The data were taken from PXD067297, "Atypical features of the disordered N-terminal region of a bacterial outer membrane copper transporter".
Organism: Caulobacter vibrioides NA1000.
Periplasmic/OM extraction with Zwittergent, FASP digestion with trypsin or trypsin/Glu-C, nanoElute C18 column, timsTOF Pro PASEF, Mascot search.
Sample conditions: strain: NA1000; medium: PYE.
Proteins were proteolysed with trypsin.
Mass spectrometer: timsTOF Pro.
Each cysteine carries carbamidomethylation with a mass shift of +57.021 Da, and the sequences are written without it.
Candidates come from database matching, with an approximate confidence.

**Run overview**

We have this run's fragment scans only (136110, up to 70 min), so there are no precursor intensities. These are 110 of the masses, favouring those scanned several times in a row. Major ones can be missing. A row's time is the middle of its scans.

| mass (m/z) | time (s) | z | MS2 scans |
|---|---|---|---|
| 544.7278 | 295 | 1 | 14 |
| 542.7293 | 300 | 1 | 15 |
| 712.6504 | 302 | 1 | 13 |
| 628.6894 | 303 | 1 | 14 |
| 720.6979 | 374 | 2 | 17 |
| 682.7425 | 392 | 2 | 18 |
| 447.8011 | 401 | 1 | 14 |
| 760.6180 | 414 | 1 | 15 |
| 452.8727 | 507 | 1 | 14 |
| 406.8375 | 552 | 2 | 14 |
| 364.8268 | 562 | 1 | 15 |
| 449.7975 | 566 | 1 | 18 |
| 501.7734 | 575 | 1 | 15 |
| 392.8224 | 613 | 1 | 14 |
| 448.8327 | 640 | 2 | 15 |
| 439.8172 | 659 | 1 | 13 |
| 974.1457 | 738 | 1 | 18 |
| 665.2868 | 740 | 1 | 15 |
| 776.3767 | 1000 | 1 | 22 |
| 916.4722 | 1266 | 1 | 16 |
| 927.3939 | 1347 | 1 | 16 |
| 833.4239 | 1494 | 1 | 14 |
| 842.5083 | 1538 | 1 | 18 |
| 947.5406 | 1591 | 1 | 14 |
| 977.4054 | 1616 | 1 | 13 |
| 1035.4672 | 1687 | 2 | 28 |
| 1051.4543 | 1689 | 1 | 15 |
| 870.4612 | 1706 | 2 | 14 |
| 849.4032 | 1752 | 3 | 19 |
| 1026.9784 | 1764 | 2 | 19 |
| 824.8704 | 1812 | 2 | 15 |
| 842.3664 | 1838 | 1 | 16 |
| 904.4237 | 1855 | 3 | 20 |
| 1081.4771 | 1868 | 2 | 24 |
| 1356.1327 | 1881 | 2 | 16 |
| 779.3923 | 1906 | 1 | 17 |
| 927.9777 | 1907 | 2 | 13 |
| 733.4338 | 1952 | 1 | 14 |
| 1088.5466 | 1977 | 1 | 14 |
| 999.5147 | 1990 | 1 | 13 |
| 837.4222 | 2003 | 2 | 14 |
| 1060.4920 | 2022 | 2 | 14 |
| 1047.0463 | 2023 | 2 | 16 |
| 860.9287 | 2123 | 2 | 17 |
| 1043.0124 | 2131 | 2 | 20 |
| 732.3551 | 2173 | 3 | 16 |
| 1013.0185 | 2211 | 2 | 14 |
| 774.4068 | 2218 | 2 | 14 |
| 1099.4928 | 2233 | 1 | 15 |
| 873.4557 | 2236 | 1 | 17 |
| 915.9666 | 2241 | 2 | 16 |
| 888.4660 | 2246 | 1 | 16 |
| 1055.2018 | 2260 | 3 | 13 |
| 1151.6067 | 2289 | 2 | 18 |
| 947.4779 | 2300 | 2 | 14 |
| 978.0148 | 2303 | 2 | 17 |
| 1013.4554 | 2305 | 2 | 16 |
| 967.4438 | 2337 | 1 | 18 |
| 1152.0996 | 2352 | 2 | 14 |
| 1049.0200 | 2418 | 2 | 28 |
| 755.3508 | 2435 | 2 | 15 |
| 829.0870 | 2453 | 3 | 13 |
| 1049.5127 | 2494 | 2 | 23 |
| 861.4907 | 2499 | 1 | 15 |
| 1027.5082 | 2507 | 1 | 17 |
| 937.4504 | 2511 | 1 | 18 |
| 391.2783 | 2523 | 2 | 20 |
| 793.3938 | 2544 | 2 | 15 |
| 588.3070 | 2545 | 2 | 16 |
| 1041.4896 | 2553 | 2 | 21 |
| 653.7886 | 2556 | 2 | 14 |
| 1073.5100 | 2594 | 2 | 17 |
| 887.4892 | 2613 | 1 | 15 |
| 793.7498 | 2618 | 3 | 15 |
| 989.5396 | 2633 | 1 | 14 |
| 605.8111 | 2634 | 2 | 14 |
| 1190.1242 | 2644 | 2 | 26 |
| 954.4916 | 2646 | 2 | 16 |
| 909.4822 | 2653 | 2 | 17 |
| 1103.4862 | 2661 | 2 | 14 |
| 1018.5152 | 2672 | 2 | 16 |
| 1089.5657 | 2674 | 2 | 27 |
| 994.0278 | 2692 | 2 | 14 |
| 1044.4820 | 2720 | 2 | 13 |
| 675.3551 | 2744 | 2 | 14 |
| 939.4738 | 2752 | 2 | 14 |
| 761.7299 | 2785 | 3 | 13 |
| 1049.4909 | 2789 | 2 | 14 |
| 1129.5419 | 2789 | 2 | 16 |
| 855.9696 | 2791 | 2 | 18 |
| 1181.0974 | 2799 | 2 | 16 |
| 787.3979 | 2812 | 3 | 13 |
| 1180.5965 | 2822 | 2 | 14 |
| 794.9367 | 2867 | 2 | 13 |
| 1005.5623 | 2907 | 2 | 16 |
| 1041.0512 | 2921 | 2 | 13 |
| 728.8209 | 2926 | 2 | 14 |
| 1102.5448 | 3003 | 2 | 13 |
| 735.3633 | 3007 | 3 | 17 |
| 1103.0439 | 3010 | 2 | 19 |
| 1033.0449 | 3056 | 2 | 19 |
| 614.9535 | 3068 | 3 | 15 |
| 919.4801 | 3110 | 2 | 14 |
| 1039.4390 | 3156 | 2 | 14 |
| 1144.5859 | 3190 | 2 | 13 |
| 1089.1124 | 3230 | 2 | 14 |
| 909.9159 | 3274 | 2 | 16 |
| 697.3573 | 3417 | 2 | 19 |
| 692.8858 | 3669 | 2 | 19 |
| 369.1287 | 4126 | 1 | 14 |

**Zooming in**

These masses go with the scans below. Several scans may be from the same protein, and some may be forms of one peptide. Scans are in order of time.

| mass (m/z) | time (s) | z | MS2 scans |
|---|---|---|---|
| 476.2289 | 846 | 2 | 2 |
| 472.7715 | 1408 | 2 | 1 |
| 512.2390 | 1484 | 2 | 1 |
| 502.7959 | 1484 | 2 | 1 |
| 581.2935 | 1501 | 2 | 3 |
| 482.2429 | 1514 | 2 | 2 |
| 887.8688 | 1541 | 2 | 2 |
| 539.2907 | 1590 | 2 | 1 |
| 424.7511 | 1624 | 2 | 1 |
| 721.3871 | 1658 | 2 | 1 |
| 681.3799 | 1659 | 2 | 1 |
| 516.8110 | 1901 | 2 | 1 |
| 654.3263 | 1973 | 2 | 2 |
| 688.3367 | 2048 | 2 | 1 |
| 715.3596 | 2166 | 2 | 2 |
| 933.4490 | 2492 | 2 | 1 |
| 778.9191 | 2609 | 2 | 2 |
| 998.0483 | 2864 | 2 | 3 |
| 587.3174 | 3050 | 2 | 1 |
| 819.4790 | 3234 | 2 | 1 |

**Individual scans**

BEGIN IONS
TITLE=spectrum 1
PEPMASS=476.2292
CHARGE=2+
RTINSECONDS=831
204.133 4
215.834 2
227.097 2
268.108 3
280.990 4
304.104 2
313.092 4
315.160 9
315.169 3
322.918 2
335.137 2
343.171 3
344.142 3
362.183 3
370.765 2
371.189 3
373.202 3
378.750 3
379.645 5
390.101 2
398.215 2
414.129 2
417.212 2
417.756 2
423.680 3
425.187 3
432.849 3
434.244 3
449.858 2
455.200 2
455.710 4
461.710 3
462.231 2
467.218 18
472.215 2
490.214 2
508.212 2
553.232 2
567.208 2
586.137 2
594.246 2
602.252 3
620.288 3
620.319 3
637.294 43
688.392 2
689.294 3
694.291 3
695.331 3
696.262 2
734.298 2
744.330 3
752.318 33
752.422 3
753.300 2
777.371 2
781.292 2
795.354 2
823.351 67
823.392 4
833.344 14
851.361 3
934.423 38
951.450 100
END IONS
Match: KADFEGER, very likely
From: Lysozyme (spmX, A0A0H3C9Y4)
Explained peaks: 637.29: y(5)+; 752.32: y(6)+ +D; 823.35: y(7)+ +A; 315.17: b(3)+ +KAD; 462.23: b(4)+ +F; 343.17: y(3)-H2O+; 472.22: y(4)-H2O+; 734.30: y(6)-H2O+; 467.22: prec-H2O++; 951.45: prec+

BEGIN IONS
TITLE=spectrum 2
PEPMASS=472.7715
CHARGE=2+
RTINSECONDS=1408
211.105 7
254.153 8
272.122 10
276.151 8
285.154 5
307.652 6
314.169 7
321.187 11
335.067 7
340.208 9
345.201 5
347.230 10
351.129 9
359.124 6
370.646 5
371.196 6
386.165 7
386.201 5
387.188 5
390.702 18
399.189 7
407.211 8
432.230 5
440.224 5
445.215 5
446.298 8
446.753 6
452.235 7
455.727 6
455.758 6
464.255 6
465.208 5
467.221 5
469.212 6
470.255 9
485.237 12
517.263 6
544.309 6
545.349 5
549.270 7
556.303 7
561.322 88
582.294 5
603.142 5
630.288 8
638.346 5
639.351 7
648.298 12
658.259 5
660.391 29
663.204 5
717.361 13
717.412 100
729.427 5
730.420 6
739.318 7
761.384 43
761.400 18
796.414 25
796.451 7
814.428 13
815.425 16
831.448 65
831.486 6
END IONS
Match: LNGVDVVTK, near certain
From: Translocation and assembly module subunit TamA (CCNA_01675, A0A0H3C7Z3)
Explained peaks: 347.23: y(3)+ +VTK; 446.30: y(4)+ +V; 561.32: y(5)+ +D; 660.39: y(6)+ +V; 717.41: y(7)+ +G; 831.45: y(8)+ +N; 285.15: b(3)+ +LNG; 814.43: y(8)-NH3+; 211.11: b(2)-NH3+; 464.26: prec-NH3++; 272.12: internal GVD; 314.17: internal VDV; 386.17: internal NGVD

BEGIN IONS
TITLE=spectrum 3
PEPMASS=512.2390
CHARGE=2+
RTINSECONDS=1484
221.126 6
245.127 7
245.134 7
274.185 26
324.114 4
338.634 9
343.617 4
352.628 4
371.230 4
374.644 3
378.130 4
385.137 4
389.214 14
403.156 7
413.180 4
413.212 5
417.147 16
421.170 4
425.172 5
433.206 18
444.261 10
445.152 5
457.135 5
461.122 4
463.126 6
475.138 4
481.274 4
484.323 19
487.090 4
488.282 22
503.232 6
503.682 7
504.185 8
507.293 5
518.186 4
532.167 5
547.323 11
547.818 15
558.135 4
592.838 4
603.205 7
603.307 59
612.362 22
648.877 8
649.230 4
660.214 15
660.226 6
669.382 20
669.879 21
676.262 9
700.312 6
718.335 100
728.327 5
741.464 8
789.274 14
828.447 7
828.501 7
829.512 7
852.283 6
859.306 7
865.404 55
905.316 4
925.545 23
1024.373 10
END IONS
Match: GTFDDVDVR, near certain
From: TonB-dependent receptor (CCNA_00451, A0A0H3C3S0)
Explained peaks: 274.19: y(2)+ +VR; 389.21: y(3)+ +D; 488.28: y(4)+ +V; 603.31: y(5)+ +D; 718.34: y(6)+ +D; 865.40: y(7)+ +F; 433.21: y(7)++; 421.17: b(4)+; 403.16: b(4)-H2O+; 518.19: b(5)-H2O+; 503.23: prec-H2O++; 378.13: internal FDD; 445.15: internal DDVD

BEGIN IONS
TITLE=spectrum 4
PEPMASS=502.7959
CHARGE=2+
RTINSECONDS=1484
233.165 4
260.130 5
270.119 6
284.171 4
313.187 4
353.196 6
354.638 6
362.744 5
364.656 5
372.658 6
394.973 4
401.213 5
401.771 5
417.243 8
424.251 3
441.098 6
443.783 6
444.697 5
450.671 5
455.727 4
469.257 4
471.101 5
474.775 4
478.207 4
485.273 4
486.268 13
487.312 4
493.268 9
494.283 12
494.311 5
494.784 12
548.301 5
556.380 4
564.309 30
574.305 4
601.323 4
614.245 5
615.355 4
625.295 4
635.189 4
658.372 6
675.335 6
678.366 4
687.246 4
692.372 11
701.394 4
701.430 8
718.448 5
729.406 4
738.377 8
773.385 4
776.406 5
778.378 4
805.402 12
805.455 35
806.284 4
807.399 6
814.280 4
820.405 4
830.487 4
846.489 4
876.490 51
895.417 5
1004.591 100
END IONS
Match: KALQFIER, near certain
From: DUF2336 domain-containing protein (CCNA_00997, A0A0H3C584)
Explained peaks: 417.24: y(3)+ +IER; 564.31: y(4)+ +F; 692.37: y(5)+ +Q; 805.46: y(6)+ +L; 876.49: y(7)+ +A; 701.43: b(6)+; 830.49: b(7)+ +E; 675.34: y(5)-NH3+; 424.25: b(4)-NH3+; 494.28: prec-NH3++; 1004.59: prec+; 313.19: internal ALQ; 494.78: prec-NH3++ iso1

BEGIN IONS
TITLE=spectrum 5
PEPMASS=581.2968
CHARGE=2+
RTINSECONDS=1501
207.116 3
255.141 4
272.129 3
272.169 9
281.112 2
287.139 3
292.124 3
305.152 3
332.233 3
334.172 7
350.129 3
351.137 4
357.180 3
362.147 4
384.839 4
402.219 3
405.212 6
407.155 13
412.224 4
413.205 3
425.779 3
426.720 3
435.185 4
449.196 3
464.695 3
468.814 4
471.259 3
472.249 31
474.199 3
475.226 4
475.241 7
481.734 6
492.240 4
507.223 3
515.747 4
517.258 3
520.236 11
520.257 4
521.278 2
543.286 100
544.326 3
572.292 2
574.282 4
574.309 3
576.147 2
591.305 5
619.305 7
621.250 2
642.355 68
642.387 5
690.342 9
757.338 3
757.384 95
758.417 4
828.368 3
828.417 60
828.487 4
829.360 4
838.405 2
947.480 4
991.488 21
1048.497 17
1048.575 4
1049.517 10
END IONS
Match: LGYADVAAEPR, near certain
From: Translocation and assembly module subunit TamA (CCNA_01675, A0A0H3C7Z3)
Explained peaks: 272.17: y(2)+ +PR; 472.25: y(4)+ +AE; 543.29: y(5)+ +A; 642.36: y(6)+ +V; 757.38: y(7)+ +D; 828.42: y(8)+ +A; 991.49: y(9)+ +Y; 1048.50: y(10)+ +G; 334.17: b(3)+ +LGY; 405.21: b(4)+ +A; 520.24: b(5)+ +D; 619.31: b(6)+ +V; 690.34: b(7)+ +A; 255.14: y(2)-NH3+; 515.75: y(10)-H2O++; 492.24: a(5)+; 572.29: prec-H2O++; 407.16: internal GYAD

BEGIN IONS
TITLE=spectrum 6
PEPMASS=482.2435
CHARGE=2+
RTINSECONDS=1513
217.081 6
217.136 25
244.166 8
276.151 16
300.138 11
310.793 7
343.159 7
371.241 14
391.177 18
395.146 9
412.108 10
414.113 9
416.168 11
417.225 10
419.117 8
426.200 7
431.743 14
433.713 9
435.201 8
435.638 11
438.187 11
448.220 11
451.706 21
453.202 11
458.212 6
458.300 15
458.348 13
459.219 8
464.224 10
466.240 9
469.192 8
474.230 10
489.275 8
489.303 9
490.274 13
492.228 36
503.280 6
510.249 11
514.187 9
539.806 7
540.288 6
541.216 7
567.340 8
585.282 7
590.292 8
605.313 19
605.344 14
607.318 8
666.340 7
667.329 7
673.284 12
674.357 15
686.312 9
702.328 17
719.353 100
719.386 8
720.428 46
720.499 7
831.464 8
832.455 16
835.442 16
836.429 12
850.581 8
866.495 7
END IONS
Match: MINLTDEK, near certain
From: TonB-dependent receptor (CCNA_00451, A0A0H3C3S0)
Explained peaks: 276.15: y(2)+ +EK; 391.18: y(3)+ +D; 492.23: y(4)+ +T; 605.31: y(5)+ +L; 719.35: y(6)+ +N; 832.46: y(7)+ +I; 702.33: y(6)-NH3+; 217.14: a(2)+

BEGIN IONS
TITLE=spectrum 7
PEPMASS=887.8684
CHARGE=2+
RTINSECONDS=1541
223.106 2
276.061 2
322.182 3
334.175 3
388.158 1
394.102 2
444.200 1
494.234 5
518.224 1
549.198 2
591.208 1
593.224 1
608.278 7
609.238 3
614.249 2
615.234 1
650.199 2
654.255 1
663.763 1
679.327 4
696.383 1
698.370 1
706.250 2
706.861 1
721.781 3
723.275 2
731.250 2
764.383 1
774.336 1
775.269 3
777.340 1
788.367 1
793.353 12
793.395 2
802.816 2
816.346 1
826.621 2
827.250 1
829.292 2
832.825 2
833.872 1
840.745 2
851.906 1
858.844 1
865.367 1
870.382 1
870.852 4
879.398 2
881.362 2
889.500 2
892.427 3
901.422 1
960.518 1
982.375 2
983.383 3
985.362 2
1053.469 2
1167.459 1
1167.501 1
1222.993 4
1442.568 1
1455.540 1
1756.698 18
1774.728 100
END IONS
Match: LGYDCNCVNANGDFR, near certain
From: TonB-dependent receptor (CCNA_00451, A0A0H3C3S0)
Explained peaks: 322.18: y(2)+ +FR; 494.23: y(4)+ +GD; 608.28: y(5)+ +N; 679.33: y(6)+ +A; 793.35: y(7)+ +N; 892.43: y(8)+ +V; 663.76: y(11)++ +CNC; 802.82: y(13)++ +YD; 334.18: b(3)+ +LGY; 609.24: b(5)+ +DC; 723.28: b(6)+ +N; 982.38: b(8)+ +CV; 1167.46: b(10)+ +NA; 518.22: y(9)-NH3++; 706.25: b(6)-NH3+; 1774.73: prec+

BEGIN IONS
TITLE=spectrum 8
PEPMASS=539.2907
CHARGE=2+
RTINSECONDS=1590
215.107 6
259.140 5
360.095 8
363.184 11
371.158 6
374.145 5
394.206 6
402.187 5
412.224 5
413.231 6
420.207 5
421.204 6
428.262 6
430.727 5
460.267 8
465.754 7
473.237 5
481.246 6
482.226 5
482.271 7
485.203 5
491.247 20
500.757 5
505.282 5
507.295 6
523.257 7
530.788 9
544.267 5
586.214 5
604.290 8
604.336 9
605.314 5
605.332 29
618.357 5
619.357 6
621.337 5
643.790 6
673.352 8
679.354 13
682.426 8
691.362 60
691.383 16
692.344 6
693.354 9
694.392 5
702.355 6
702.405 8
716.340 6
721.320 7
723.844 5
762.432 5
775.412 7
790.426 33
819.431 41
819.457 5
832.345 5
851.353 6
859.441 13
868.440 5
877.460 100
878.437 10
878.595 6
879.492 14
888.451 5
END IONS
Match: SISVSLAGTDK, near certain
From: Translocation and assembly module subunit TamA (CCNA_01675, A0A0H3C7Z3)
Explained peaks: 363.18: y(3)+ +TDK; 420.21: y(4)+ +G; 491.25: y(5)+ +A; 604.34: y(6)+ +L; 691.36: y(7)+ +S; 790.43: y(8)+ +V; 877.46: y(9)+ +S; 473.24: y(5)-H2O+; 673.35: y(7)-H2O+; 859.44: y(9)-H2O+; 430.73: y(9)-NH3++

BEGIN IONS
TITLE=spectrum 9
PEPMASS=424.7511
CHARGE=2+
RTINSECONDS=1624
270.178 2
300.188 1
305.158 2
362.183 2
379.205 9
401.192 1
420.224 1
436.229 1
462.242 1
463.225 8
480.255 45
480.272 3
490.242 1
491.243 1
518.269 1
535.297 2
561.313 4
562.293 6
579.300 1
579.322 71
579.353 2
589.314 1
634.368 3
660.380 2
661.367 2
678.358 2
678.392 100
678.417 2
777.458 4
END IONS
Match: AVVVTGFR, near certain
From: TonB-dependent receptor (CCNA_00451, A0A0H3C3S0)
Explained peaks: 379.21: y(3)+ +GFR; 480.26: y(4)+ +T; 579.32: y(5)+ +V; 678.39: y(6)+ +V; 777.46: y(7)+ +V; 270.18: b(3)+ +AVV; 305.16: y(2)-NH3+; 362.18: y(3)-NH3+; 462.24: y(4)-H2O+; 463.23: y(4)-NH3+; 561.31: y(5)-H2O+; 562.29: y(5)-NH3+; 660.38: y(6)-H2O+; 661.37: y(6)-NH3+; 300.19: internal VVT

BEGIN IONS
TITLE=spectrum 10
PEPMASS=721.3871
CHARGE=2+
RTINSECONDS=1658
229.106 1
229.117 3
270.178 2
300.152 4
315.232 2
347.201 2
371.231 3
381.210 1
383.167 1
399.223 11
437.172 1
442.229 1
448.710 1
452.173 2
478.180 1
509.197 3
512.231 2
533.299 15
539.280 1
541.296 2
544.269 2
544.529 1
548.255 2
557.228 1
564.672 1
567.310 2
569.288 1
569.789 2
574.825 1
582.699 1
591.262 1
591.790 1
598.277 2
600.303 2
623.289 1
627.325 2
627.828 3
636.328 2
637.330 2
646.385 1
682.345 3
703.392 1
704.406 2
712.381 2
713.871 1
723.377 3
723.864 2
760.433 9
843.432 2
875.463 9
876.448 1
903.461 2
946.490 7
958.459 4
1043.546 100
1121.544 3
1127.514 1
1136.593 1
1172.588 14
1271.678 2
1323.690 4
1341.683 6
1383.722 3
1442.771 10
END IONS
Match: VAVEPADGGLSVTAR, near certain
From: Cyclic pyranopterin monophosphate synthase (moaC, B8GWX1)
Explained peaks: 347.20: y(3)+ +TAR; 533.30: y(5)+ +SV; 646.39: y(6)+ +L; 760.43: y(8)+ +GG; 875.46: y(9)+ +D; 946.49: y(10)+ +A; 1043.55: y(11)+ +P; 1172.59: y(12)+ +E; 1271.68: y(13)+ +V; 636.33: y(13)++; 270.18: b(3)+ +VAV; 399.22: b(4)+ +E; 567.31: b(6)+ +PA; 682.35: b(7)+ +D; 627.33: y(13)-H2O++; 627.83: y(13)-NH3++; 381.21: b(4)-H2O+; 712.38: prec-H2O++; 229.12: internal VE; 300.15: internal AVE

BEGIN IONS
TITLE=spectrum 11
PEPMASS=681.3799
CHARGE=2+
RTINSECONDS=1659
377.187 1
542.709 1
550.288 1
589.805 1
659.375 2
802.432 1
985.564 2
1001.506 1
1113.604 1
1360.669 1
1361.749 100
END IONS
Match: GYRPVVVTLSDR, toss-up
From: Translocation and assembly module subunit TamA (CCNA_01675, A0A0H3C7Z3), if the peptide is right
Explained peaks: 377.19: b(3)+ +GYR; 985.56: b(9)+; 1361.75: prec+

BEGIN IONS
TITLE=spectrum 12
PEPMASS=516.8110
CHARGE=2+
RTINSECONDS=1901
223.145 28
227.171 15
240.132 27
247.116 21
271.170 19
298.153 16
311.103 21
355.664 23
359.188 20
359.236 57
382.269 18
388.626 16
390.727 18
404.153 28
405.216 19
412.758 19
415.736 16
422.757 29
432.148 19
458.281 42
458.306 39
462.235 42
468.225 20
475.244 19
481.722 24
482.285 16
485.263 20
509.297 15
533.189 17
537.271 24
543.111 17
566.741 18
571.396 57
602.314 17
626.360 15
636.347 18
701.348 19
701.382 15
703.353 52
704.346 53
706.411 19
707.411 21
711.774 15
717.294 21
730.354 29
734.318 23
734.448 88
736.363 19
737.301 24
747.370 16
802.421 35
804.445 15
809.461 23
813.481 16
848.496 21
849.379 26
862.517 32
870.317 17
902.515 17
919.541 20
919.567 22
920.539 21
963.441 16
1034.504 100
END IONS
Match: IGQYIVIAR, near certain
From: Alpha-glucosidase (CCNA_00838, A0A0H3C6M8)
Explained peaks: 359.24: y(3)+ +IAR; 458.31: y(4)+ +V; 571.40: y(5)+ +I; 734.45: y(6)+ +Y; 862.52: y(7)+ +Q; 919.54: y(8)+ +G; 462.24: b(4)+; 902.52: y(8)-NH3+; 405.22: internal QYI; 920.54: y(8)+ iso1

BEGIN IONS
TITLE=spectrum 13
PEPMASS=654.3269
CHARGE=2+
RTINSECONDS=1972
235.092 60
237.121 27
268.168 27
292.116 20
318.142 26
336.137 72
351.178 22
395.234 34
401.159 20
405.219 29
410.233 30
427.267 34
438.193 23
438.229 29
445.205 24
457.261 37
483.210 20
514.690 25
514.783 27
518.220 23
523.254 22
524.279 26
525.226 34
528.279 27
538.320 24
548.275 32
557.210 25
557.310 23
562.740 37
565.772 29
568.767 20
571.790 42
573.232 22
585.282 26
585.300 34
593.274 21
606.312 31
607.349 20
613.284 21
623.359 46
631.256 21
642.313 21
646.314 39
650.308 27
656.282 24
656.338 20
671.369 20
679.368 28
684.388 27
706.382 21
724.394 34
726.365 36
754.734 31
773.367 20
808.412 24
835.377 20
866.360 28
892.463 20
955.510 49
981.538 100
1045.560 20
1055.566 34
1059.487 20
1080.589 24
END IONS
Match: VLAGNPATTFTSE, likely
From: TonB-dependent receptor (CCNA_00451, A0A0H3C3S0), if the peptide is right
Explained peaks: 235.09: y(2)+ +SE; 336.14: y(3)+ +T; 483.21: y(4)+ +F; 623.36: b(7)+; 724.39: b(8)+ +T; 835.38: y(8)-H2O+; 438.23: b(5)-NH3+; 706.38: b(8)-H2O+; 808.41: b(9)-NH3+; 1055.57: b(11)-H2O+

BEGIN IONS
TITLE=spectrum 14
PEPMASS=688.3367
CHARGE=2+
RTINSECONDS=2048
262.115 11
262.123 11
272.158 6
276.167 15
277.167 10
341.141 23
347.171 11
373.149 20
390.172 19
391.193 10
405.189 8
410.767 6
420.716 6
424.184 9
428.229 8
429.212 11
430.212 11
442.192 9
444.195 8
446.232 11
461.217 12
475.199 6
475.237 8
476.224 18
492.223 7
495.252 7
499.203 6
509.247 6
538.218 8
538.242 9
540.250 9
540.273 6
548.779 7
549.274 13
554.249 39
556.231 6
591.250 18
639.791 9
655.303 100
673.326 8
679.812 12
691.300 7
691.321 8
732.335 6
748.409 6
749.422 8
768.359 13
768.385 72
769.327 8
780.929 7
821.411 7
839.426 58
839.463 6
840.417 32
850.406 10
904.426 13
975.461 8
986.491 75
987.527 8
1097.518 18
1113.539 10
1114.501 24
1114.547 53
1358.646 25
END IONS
Match: FNQFALTYDTR, near certain
From: TonB-dependent receptor (CCNA_00451, A0A0H3C3S0)
Explained peaks: 276.17: y(2)+ +TR; 391.19: y(3)+ +D; 554.25: y(4)+ +Y; 655.30: y(5)+ +T; 768.39: y(6)+ +L; 839.43: y(7)+ +A; 986.49: y(8)+ +F; 1114.55: y(9)+ +Q; 262.12: b(2)+ +FN; 390.17: b(3)+ +Q; 821.41: y(7)-H2O+; 1097.52: y(9)-NH3+; 548.78: y(9)-H2O++; 549.27: y(9)-NH3++; 373.15: b(3)-NH3+; 591.25: b(5)-NH3+; 679.81: prec-NH3++; 347.17: internal QFA

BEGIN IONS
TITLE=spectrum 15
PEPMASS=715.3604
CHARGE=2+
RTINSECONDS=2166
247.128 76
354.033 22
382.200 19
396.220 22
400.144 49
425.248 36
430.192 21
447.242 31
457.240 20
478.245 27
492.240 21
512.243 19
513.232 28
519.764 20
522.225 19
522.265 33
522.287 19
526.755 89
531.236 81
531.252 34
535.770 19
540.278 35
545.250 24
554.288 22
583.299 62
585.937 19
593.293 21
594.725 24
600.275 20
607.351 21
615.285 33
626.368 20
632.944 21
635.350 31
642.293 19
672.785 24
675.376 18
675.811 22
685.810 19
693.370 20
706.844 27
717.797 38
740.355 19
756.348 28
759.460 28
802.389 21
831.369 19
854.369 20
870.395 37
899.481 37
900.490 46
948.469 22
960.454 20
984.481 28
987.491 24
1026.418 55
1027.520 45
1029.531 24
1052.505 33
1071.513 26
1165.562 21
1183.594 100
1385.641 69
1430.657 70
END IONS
Match: LSDNTPQGGISLVE, very likely
From: Translocation and assembly module subunit TamA (CCNA_01675, A0A0H3C7Z3)
Explained peaks: 247.13: y(2)+ +VE; 447.24: y(4)+ +SL; 899.48: y(9)+; 430.19: b(4)+; 531.24: b(5)+ +T; 756.35: b(7)+ +PQ; 870.40: b(9)+ +GG; 1183.59: b(12)+ +ISL; 513.23: b(5)-H2O+; 1052.51: b(11)-H2O+; 706.84: prec-NH3++; 540.28: internal PQGGIS

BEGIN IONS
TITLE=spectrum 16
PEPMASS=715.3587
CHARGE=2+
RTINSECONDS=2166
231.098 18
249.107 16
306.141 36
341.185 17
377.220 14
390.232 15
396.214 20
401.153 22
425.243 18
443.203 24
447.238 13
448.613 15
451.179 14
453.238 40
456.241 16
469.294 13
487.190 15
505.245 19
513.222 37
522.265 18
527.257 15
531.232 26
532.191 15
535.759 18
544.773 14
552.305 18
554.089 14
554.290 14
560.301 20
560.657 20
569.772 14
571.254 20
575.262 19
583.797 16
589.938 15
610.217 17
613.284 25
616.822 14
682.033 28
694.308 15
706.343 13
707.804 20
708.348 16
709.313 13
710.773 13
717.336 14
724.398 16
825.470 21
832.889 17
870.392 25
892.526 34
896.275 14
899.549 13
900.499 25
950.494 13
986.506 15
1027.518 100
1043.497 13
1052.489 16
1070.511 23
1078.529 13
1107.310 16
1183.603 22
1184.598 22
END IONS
Same precursor as scan 15 and at about the same time. The peaks in common include scan 15's b(5)+, b(9)+, b(12)+ and y(4)+.
Match: LSDNTPQGGISLVE, likely
From: Translocation and assembly module subunit TamA (CCNA_01675, A0A0H3C7Z3), if the peptide is right
Explained peaks: 447.24: y(4)+; 531.23: b(5)+; 870.39: b(9)+; 1070.51: b(11)+ +IS; 1183.60: b(12)+ +L; 513.22: b(5)-H2O+; 1052.49: b(11)-H2O+; 706.34: prec-H2O++; 1184.60: b(12)+ iso1

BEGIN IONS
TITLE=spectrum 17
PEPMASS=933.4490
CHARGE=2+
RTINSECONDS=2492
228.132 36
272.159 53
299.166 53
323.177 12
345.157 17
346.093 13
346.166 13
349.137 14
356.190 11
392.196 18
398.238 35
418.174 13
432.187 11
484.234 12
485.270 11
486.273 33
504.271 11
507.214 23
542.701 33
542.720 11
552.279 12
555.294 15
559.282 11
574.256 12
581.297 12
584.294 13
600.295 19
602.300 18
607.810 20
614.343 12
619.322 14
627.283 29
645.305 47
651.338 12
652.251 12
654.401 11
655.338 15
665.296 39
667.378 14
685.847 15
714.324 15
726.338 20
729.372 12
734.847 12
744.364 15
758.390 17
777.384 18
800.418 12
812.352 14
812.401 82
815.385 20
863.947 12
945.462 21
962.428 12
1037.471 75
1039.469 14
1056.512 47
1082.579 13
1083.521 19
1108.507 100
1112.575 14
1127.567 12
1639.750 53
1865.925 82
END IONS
Match: NIAVSCIAPGAFASDMNK, near certain
From: D-xylose 1-dehydrogenase (CCNA_01642, A0A0H3C8G0)
Explained peaks: 392.20: y(3)+ +MNK; 507.21: y(4)+ +D; 665.30: y(6)+ +AS; 812.35: y(7)+ +F; 1037.47: y(10)+ +PGA; 1108.51: y(11)+ +A; 228.13: b(2)+ +NI; 299.17: b(3)+ +A; 398.24: b(4)+ +V; 485.27: b(5)+ +S; 645.31: b(6)+ +C; 758.39: b(7)+ +I; 602.30: y(12)-H2O++; 627.28: b(6)-H2O+; 812.40: b(8)-NH3+; 345.16: internal CIA; 418.17: internal AVSC; 432.19: internal SCIA

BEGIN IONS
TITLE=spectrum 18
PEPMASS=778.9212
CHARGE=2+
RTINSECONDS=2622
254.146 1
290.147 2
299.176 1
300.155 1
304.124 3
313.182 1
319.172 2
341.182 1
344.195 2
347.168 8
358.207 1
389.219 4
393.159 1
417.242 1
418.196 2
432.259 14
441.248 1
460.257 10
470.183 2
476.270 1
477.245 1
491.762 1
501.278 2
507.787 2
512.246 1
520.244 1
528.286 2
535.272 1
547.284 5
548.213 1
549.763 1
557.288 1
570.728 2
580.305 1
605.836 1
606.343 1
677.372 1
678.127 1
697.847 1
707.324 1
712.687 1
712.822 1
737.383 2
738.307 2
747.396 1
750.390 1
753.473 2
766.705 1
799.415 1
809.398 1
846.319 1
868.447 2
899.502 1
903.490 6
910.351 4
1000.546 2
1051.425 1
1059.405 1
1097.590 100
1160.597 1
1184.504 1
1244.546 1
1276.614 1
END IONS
Match: AAFGLPPGVTVADVSR, very likely
From: TonB-dependent receptor (CCNA_00451, A0A0H3C3S0)
Explained peaks: 547.28: y(5)+; 747.40: y(7)+ +TV; 903.49: y(9)+ +GV; 1000.55: y(10)+ +P; 1097.59: y(11)+ +P; 605.84: y(12)++ +L; 290.15: b(3)+ +AAF; 347.17: b(4)+ +G; 460.26: b(5)+ +L; 344.20: y(3)-NH3+; 491.76: y(10)-H2O++; 432.26: a(5)+; 389.22: internal AFGL; 606.34: y(12)++ iso1

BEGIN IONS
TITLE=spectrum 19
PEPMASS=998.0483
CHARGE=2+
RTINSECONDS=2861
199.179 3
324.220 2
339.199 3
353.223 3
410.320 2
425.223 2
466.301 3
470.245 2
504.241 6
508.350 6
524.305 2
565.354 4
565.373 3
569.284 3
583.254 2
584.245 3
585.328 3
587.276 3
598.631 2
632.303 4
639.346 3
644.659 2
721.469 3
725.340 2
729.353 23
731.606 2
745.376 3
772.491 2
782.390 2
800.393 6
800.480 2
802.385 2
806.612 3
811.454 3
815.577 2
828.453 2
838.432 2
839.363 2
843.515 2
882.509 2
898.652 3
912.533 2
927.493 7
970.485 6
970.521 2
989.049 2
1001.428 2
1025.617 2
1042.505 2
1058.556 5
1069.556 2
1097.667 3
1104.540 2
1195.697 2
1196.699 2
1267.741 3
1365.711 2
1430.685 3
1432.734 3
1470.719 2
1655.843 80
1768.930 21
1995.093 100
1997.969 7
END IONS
Match: LLLPAGPTYVGLAPGAGGQDK, near certain
From: ADP-heptose LPS heptosyltransferase (CCNA_01930, A0A0H3C9G5)
Explained peaks: 504.24: y(5)+; 632.30: y(7)+ +GA; 729.35: y(8)+ +P; 800.39: y(9)+ +A; 970.49: y(11)+ +GL; 1069.56: y(12)+ +V; 1655.84: y(18)+; 1768.93: y(19)+ +L; 508.35: b(5)+; 565.37: b(6)+ +G; 1025.62: b(10)+; 1195.70: b(12)+ +GL; 782.39: y(9)-H2O+; 1470.72: y(16)-NH3+; 199.18: a(2)+; 989.05: prec-H2O++; 1995.09: prec+; 1196.70: b(12)+ iso1

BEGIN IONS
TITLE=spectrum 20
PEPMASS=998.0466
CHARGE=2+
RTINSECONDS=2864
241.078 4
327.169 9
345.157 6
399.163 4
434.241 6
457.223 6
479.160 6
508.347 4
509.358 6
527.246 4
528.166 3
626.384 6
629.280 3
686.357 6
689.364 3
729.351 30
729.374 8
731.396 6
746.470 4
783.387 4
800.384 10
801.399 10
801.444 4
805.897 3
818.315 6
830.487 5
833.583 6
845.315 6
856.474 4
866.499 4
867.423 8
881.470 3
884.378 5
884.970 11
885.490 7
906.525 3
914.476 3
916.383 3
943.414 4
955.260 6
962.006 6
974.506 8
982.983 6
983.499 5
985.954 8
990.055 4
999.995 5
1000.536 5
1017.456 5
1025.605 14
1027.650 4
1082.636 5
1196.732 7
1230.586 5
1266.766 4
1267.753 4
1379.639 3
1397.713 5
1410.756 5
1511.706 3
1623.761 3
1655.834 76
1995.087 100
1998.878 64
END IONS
The same precursor as scan 19 and at about the same time. Shared peaks include scan 19's b(5)+, b(10)+, y(8)+, y(9)+ and y(18)+.
Match: LLLPAGPTYVGLAPGAGGQDK, toss-up
From: ADP-heptose LPS heptosyltransferase (CCNA_01930, A0A0H3C9G5), if the peptide is right
Explained peaks: 729.35: y(8)+; 800.38: y(9)+ +A; 1655.83: y(18)+; 884.97: y(19)++ +L; 508.35: b(5)+; 1025.61: b(10)+; 1082.64: b(11)+ +G; 1266.77: b(13)+ +LA; 1995.09: prec+

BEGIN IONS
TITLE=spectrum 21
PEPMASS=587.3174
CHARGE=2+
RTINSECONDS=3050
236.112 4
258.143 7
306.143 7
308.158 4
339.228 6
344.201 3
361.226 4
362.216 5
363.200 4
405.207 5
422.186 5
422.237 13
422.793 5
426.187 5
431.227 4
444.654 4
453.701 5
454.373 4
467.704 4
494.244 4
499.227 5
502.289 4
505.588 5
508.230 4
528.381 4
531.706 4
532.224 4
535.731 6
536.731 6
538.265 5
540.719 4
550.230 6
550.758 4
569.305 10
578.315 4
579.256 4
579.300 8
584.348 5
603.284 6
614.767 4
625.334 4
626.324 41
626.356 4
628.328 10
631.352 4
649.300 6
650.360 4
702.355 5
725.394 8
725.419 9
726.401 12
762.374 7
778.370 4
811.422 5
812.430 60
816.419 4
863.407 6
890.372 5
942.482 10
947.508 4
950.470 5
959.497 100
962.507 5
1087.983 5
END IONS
Match: TLFSVGFFQK, near certain
From: TonB-dependent receptor (CCNA_00451, A0A0H3C3S0)
Explained peaks: 422.24: y(3)+ +FQK; 569.31: y(4)+ +F; 626.32: y(5)+ +G; 725.39: y(6)+ +V; 363.20: y(6)++; 812.43: y(7)+ +S; 959.50: y(8)+ +F; 258.14: y(2)-NH3+; 405.21: y(3)-NH3+; 942.48: y(8)-NH3+; 344.20: b(3)-H2O+; 431.23: b(4)-H2O+; 578.32: prec-H2O++

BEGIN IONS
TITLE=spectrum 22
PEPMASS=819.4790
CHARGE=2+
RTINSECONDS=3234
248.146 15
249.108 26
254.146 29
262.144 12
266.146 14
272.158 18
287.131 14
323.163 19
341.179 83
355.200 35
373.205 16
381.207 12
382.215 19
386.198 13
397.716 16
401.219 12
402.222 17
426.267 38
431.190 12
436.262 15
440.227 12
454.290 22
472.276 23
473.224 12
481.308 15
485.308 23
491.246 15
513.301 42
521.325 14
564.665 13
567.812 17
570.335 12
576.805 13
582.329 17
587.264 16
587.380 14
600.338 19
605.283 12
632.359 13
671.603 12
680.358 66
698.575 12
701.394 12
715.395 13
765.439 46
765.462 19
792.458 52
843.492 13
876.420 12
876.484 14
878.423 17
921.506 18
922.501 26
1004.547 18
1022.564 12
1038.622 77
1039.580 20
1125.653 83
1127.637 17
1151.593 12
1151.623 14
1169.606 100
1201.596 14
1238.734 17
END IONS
Match: GQTLISPSPLGLVLDK, very likely
From: Alpha-glucosidase (CCNA_00838, A0A0H3C6M8)
Explained peaks: 262.14: y(2)+ +DK; 587.38: y(5)+ +LVL; 1038.62: y(10)+; 1125.65: y(11)+ +S; 1238.73: y(12)+ +I; 287.13: b(3)+ +GQT; 513.30: b(5)+ +LI; 600.34: b(6)+ +S; 382.22: b(4)-H2O+; 582.33: b(6)-H2O+; 680.36: b(7)-NH3+; 485.31: a(5)+; 355.20: internal SPLG

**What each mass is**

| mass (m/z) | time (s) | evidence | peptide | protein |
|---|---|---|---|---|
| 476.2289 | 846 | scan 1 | KADFEGER | spmX |
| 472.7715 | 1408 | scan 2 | LNGVDVVTK | Translocation and assembly module subunit TamA (A0A0H3C7Z3) |
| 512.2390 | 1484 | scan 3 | GTFDDVDVR | TonB-dependent receptor (A0A0H3C3S0) |
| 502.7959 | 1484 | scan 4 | KALQFIER | DUF2336 domain-containing protein (A0A0H3C584) |
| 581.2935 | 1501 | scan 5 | LGYADVAAEPR | Translocation and assembly module subunit TamA (A0A0H3C7Z3) |
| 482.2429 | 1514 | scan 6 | MINLTDEK | TonB-dependent receptor (A0A0H3C3S0) |
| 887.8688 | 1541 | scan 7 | LGYDCNCVNANGDFR | TonB-dependent receptor (A0A0H3C3S0) |
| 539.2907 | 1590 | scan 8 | SISVSLAGTDK | Translocation and assembly module subunit TamA (A0A0H3C7Z3) |
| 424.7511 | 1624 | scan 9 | AVVVTGFR | TonB-dependent receptor (A0A0H3C3S0) |
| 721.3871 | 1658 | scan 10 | VAVEPADGGLSVTAR | moaC |
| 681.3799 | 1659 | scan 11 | GYRPVVVTLSDR (only a guess) | Translocation and assembly module subunit TamA (A0A0H3C7Z3), if the peptide is right |
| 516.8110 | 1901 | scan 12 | IGQYIVIAR | Alpha-glucosidase (A0A0H3C6M8) |
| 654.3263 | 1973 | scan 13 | VLAGNPATTFTSE (uncertain) | TonB-dependent receptor (A0A0H3C3S0), if the peptide is right |
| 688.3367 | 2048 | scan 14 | FNQFALTYDTR | TonB-dependent receptor (A0A0H3C3S0) |
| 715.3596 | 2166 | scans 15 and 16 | LSDNTPQGGISLVE | Translocation and assembly module subunit TamA (A0A0H3C7Z3) |
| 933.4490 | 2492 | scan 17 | NIAVSCIAPGAFASDMNK | D-xylose 1-dehydrogenase (A0A0H3C8G0) |
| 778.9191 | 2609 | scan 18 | AAFGLPPGVTVADVSR | TonB-dependent receptor (A0A0H3C3S0) |
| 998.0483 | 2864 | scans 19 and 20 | LLLPAGPTYVGLAPGAGGQDK | ADP-heptose LPS heptosyltransferase (A0A0H3C9G5) |
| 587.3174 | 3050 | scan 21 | TLFSVGFFQK | TonB-dependent receptor (A0A0H3C3S0) |
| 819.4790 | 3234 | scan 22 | GQTLISPSPLGLVLDK | Alpha-glucosidase (A0A0H3C6M8) |

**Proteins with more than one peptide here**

- Scans 2, 5, 8 and 15: 4 peptides of Translocation and assembly module subunit TamA (CCNA_01675, A0A0H3C7Z3). These scans cover residues 159-169, 194-202, 242-252 and 502-515 of its 594 residues. Scans 11 and 16 may belong here too.
- Scans 3, 6, 7, 9, 14, 18 and 21: 7 peptides of TonB-dependent receptor (CCNA_00451, A0A0H3C3S0). These scans cover residues 46-53, 397-405, 417-427, 565-580, 611-625, 787-796 and 976-983 of its 1013 residues. Scan 13 may belong here too.
- Scans 12 and 22: 2 peptides of Alpha-glucosidase (CCNA_00838, A0A0H3C6M8). These scans cover residues 57-72 and 574-582 of its 657 residues.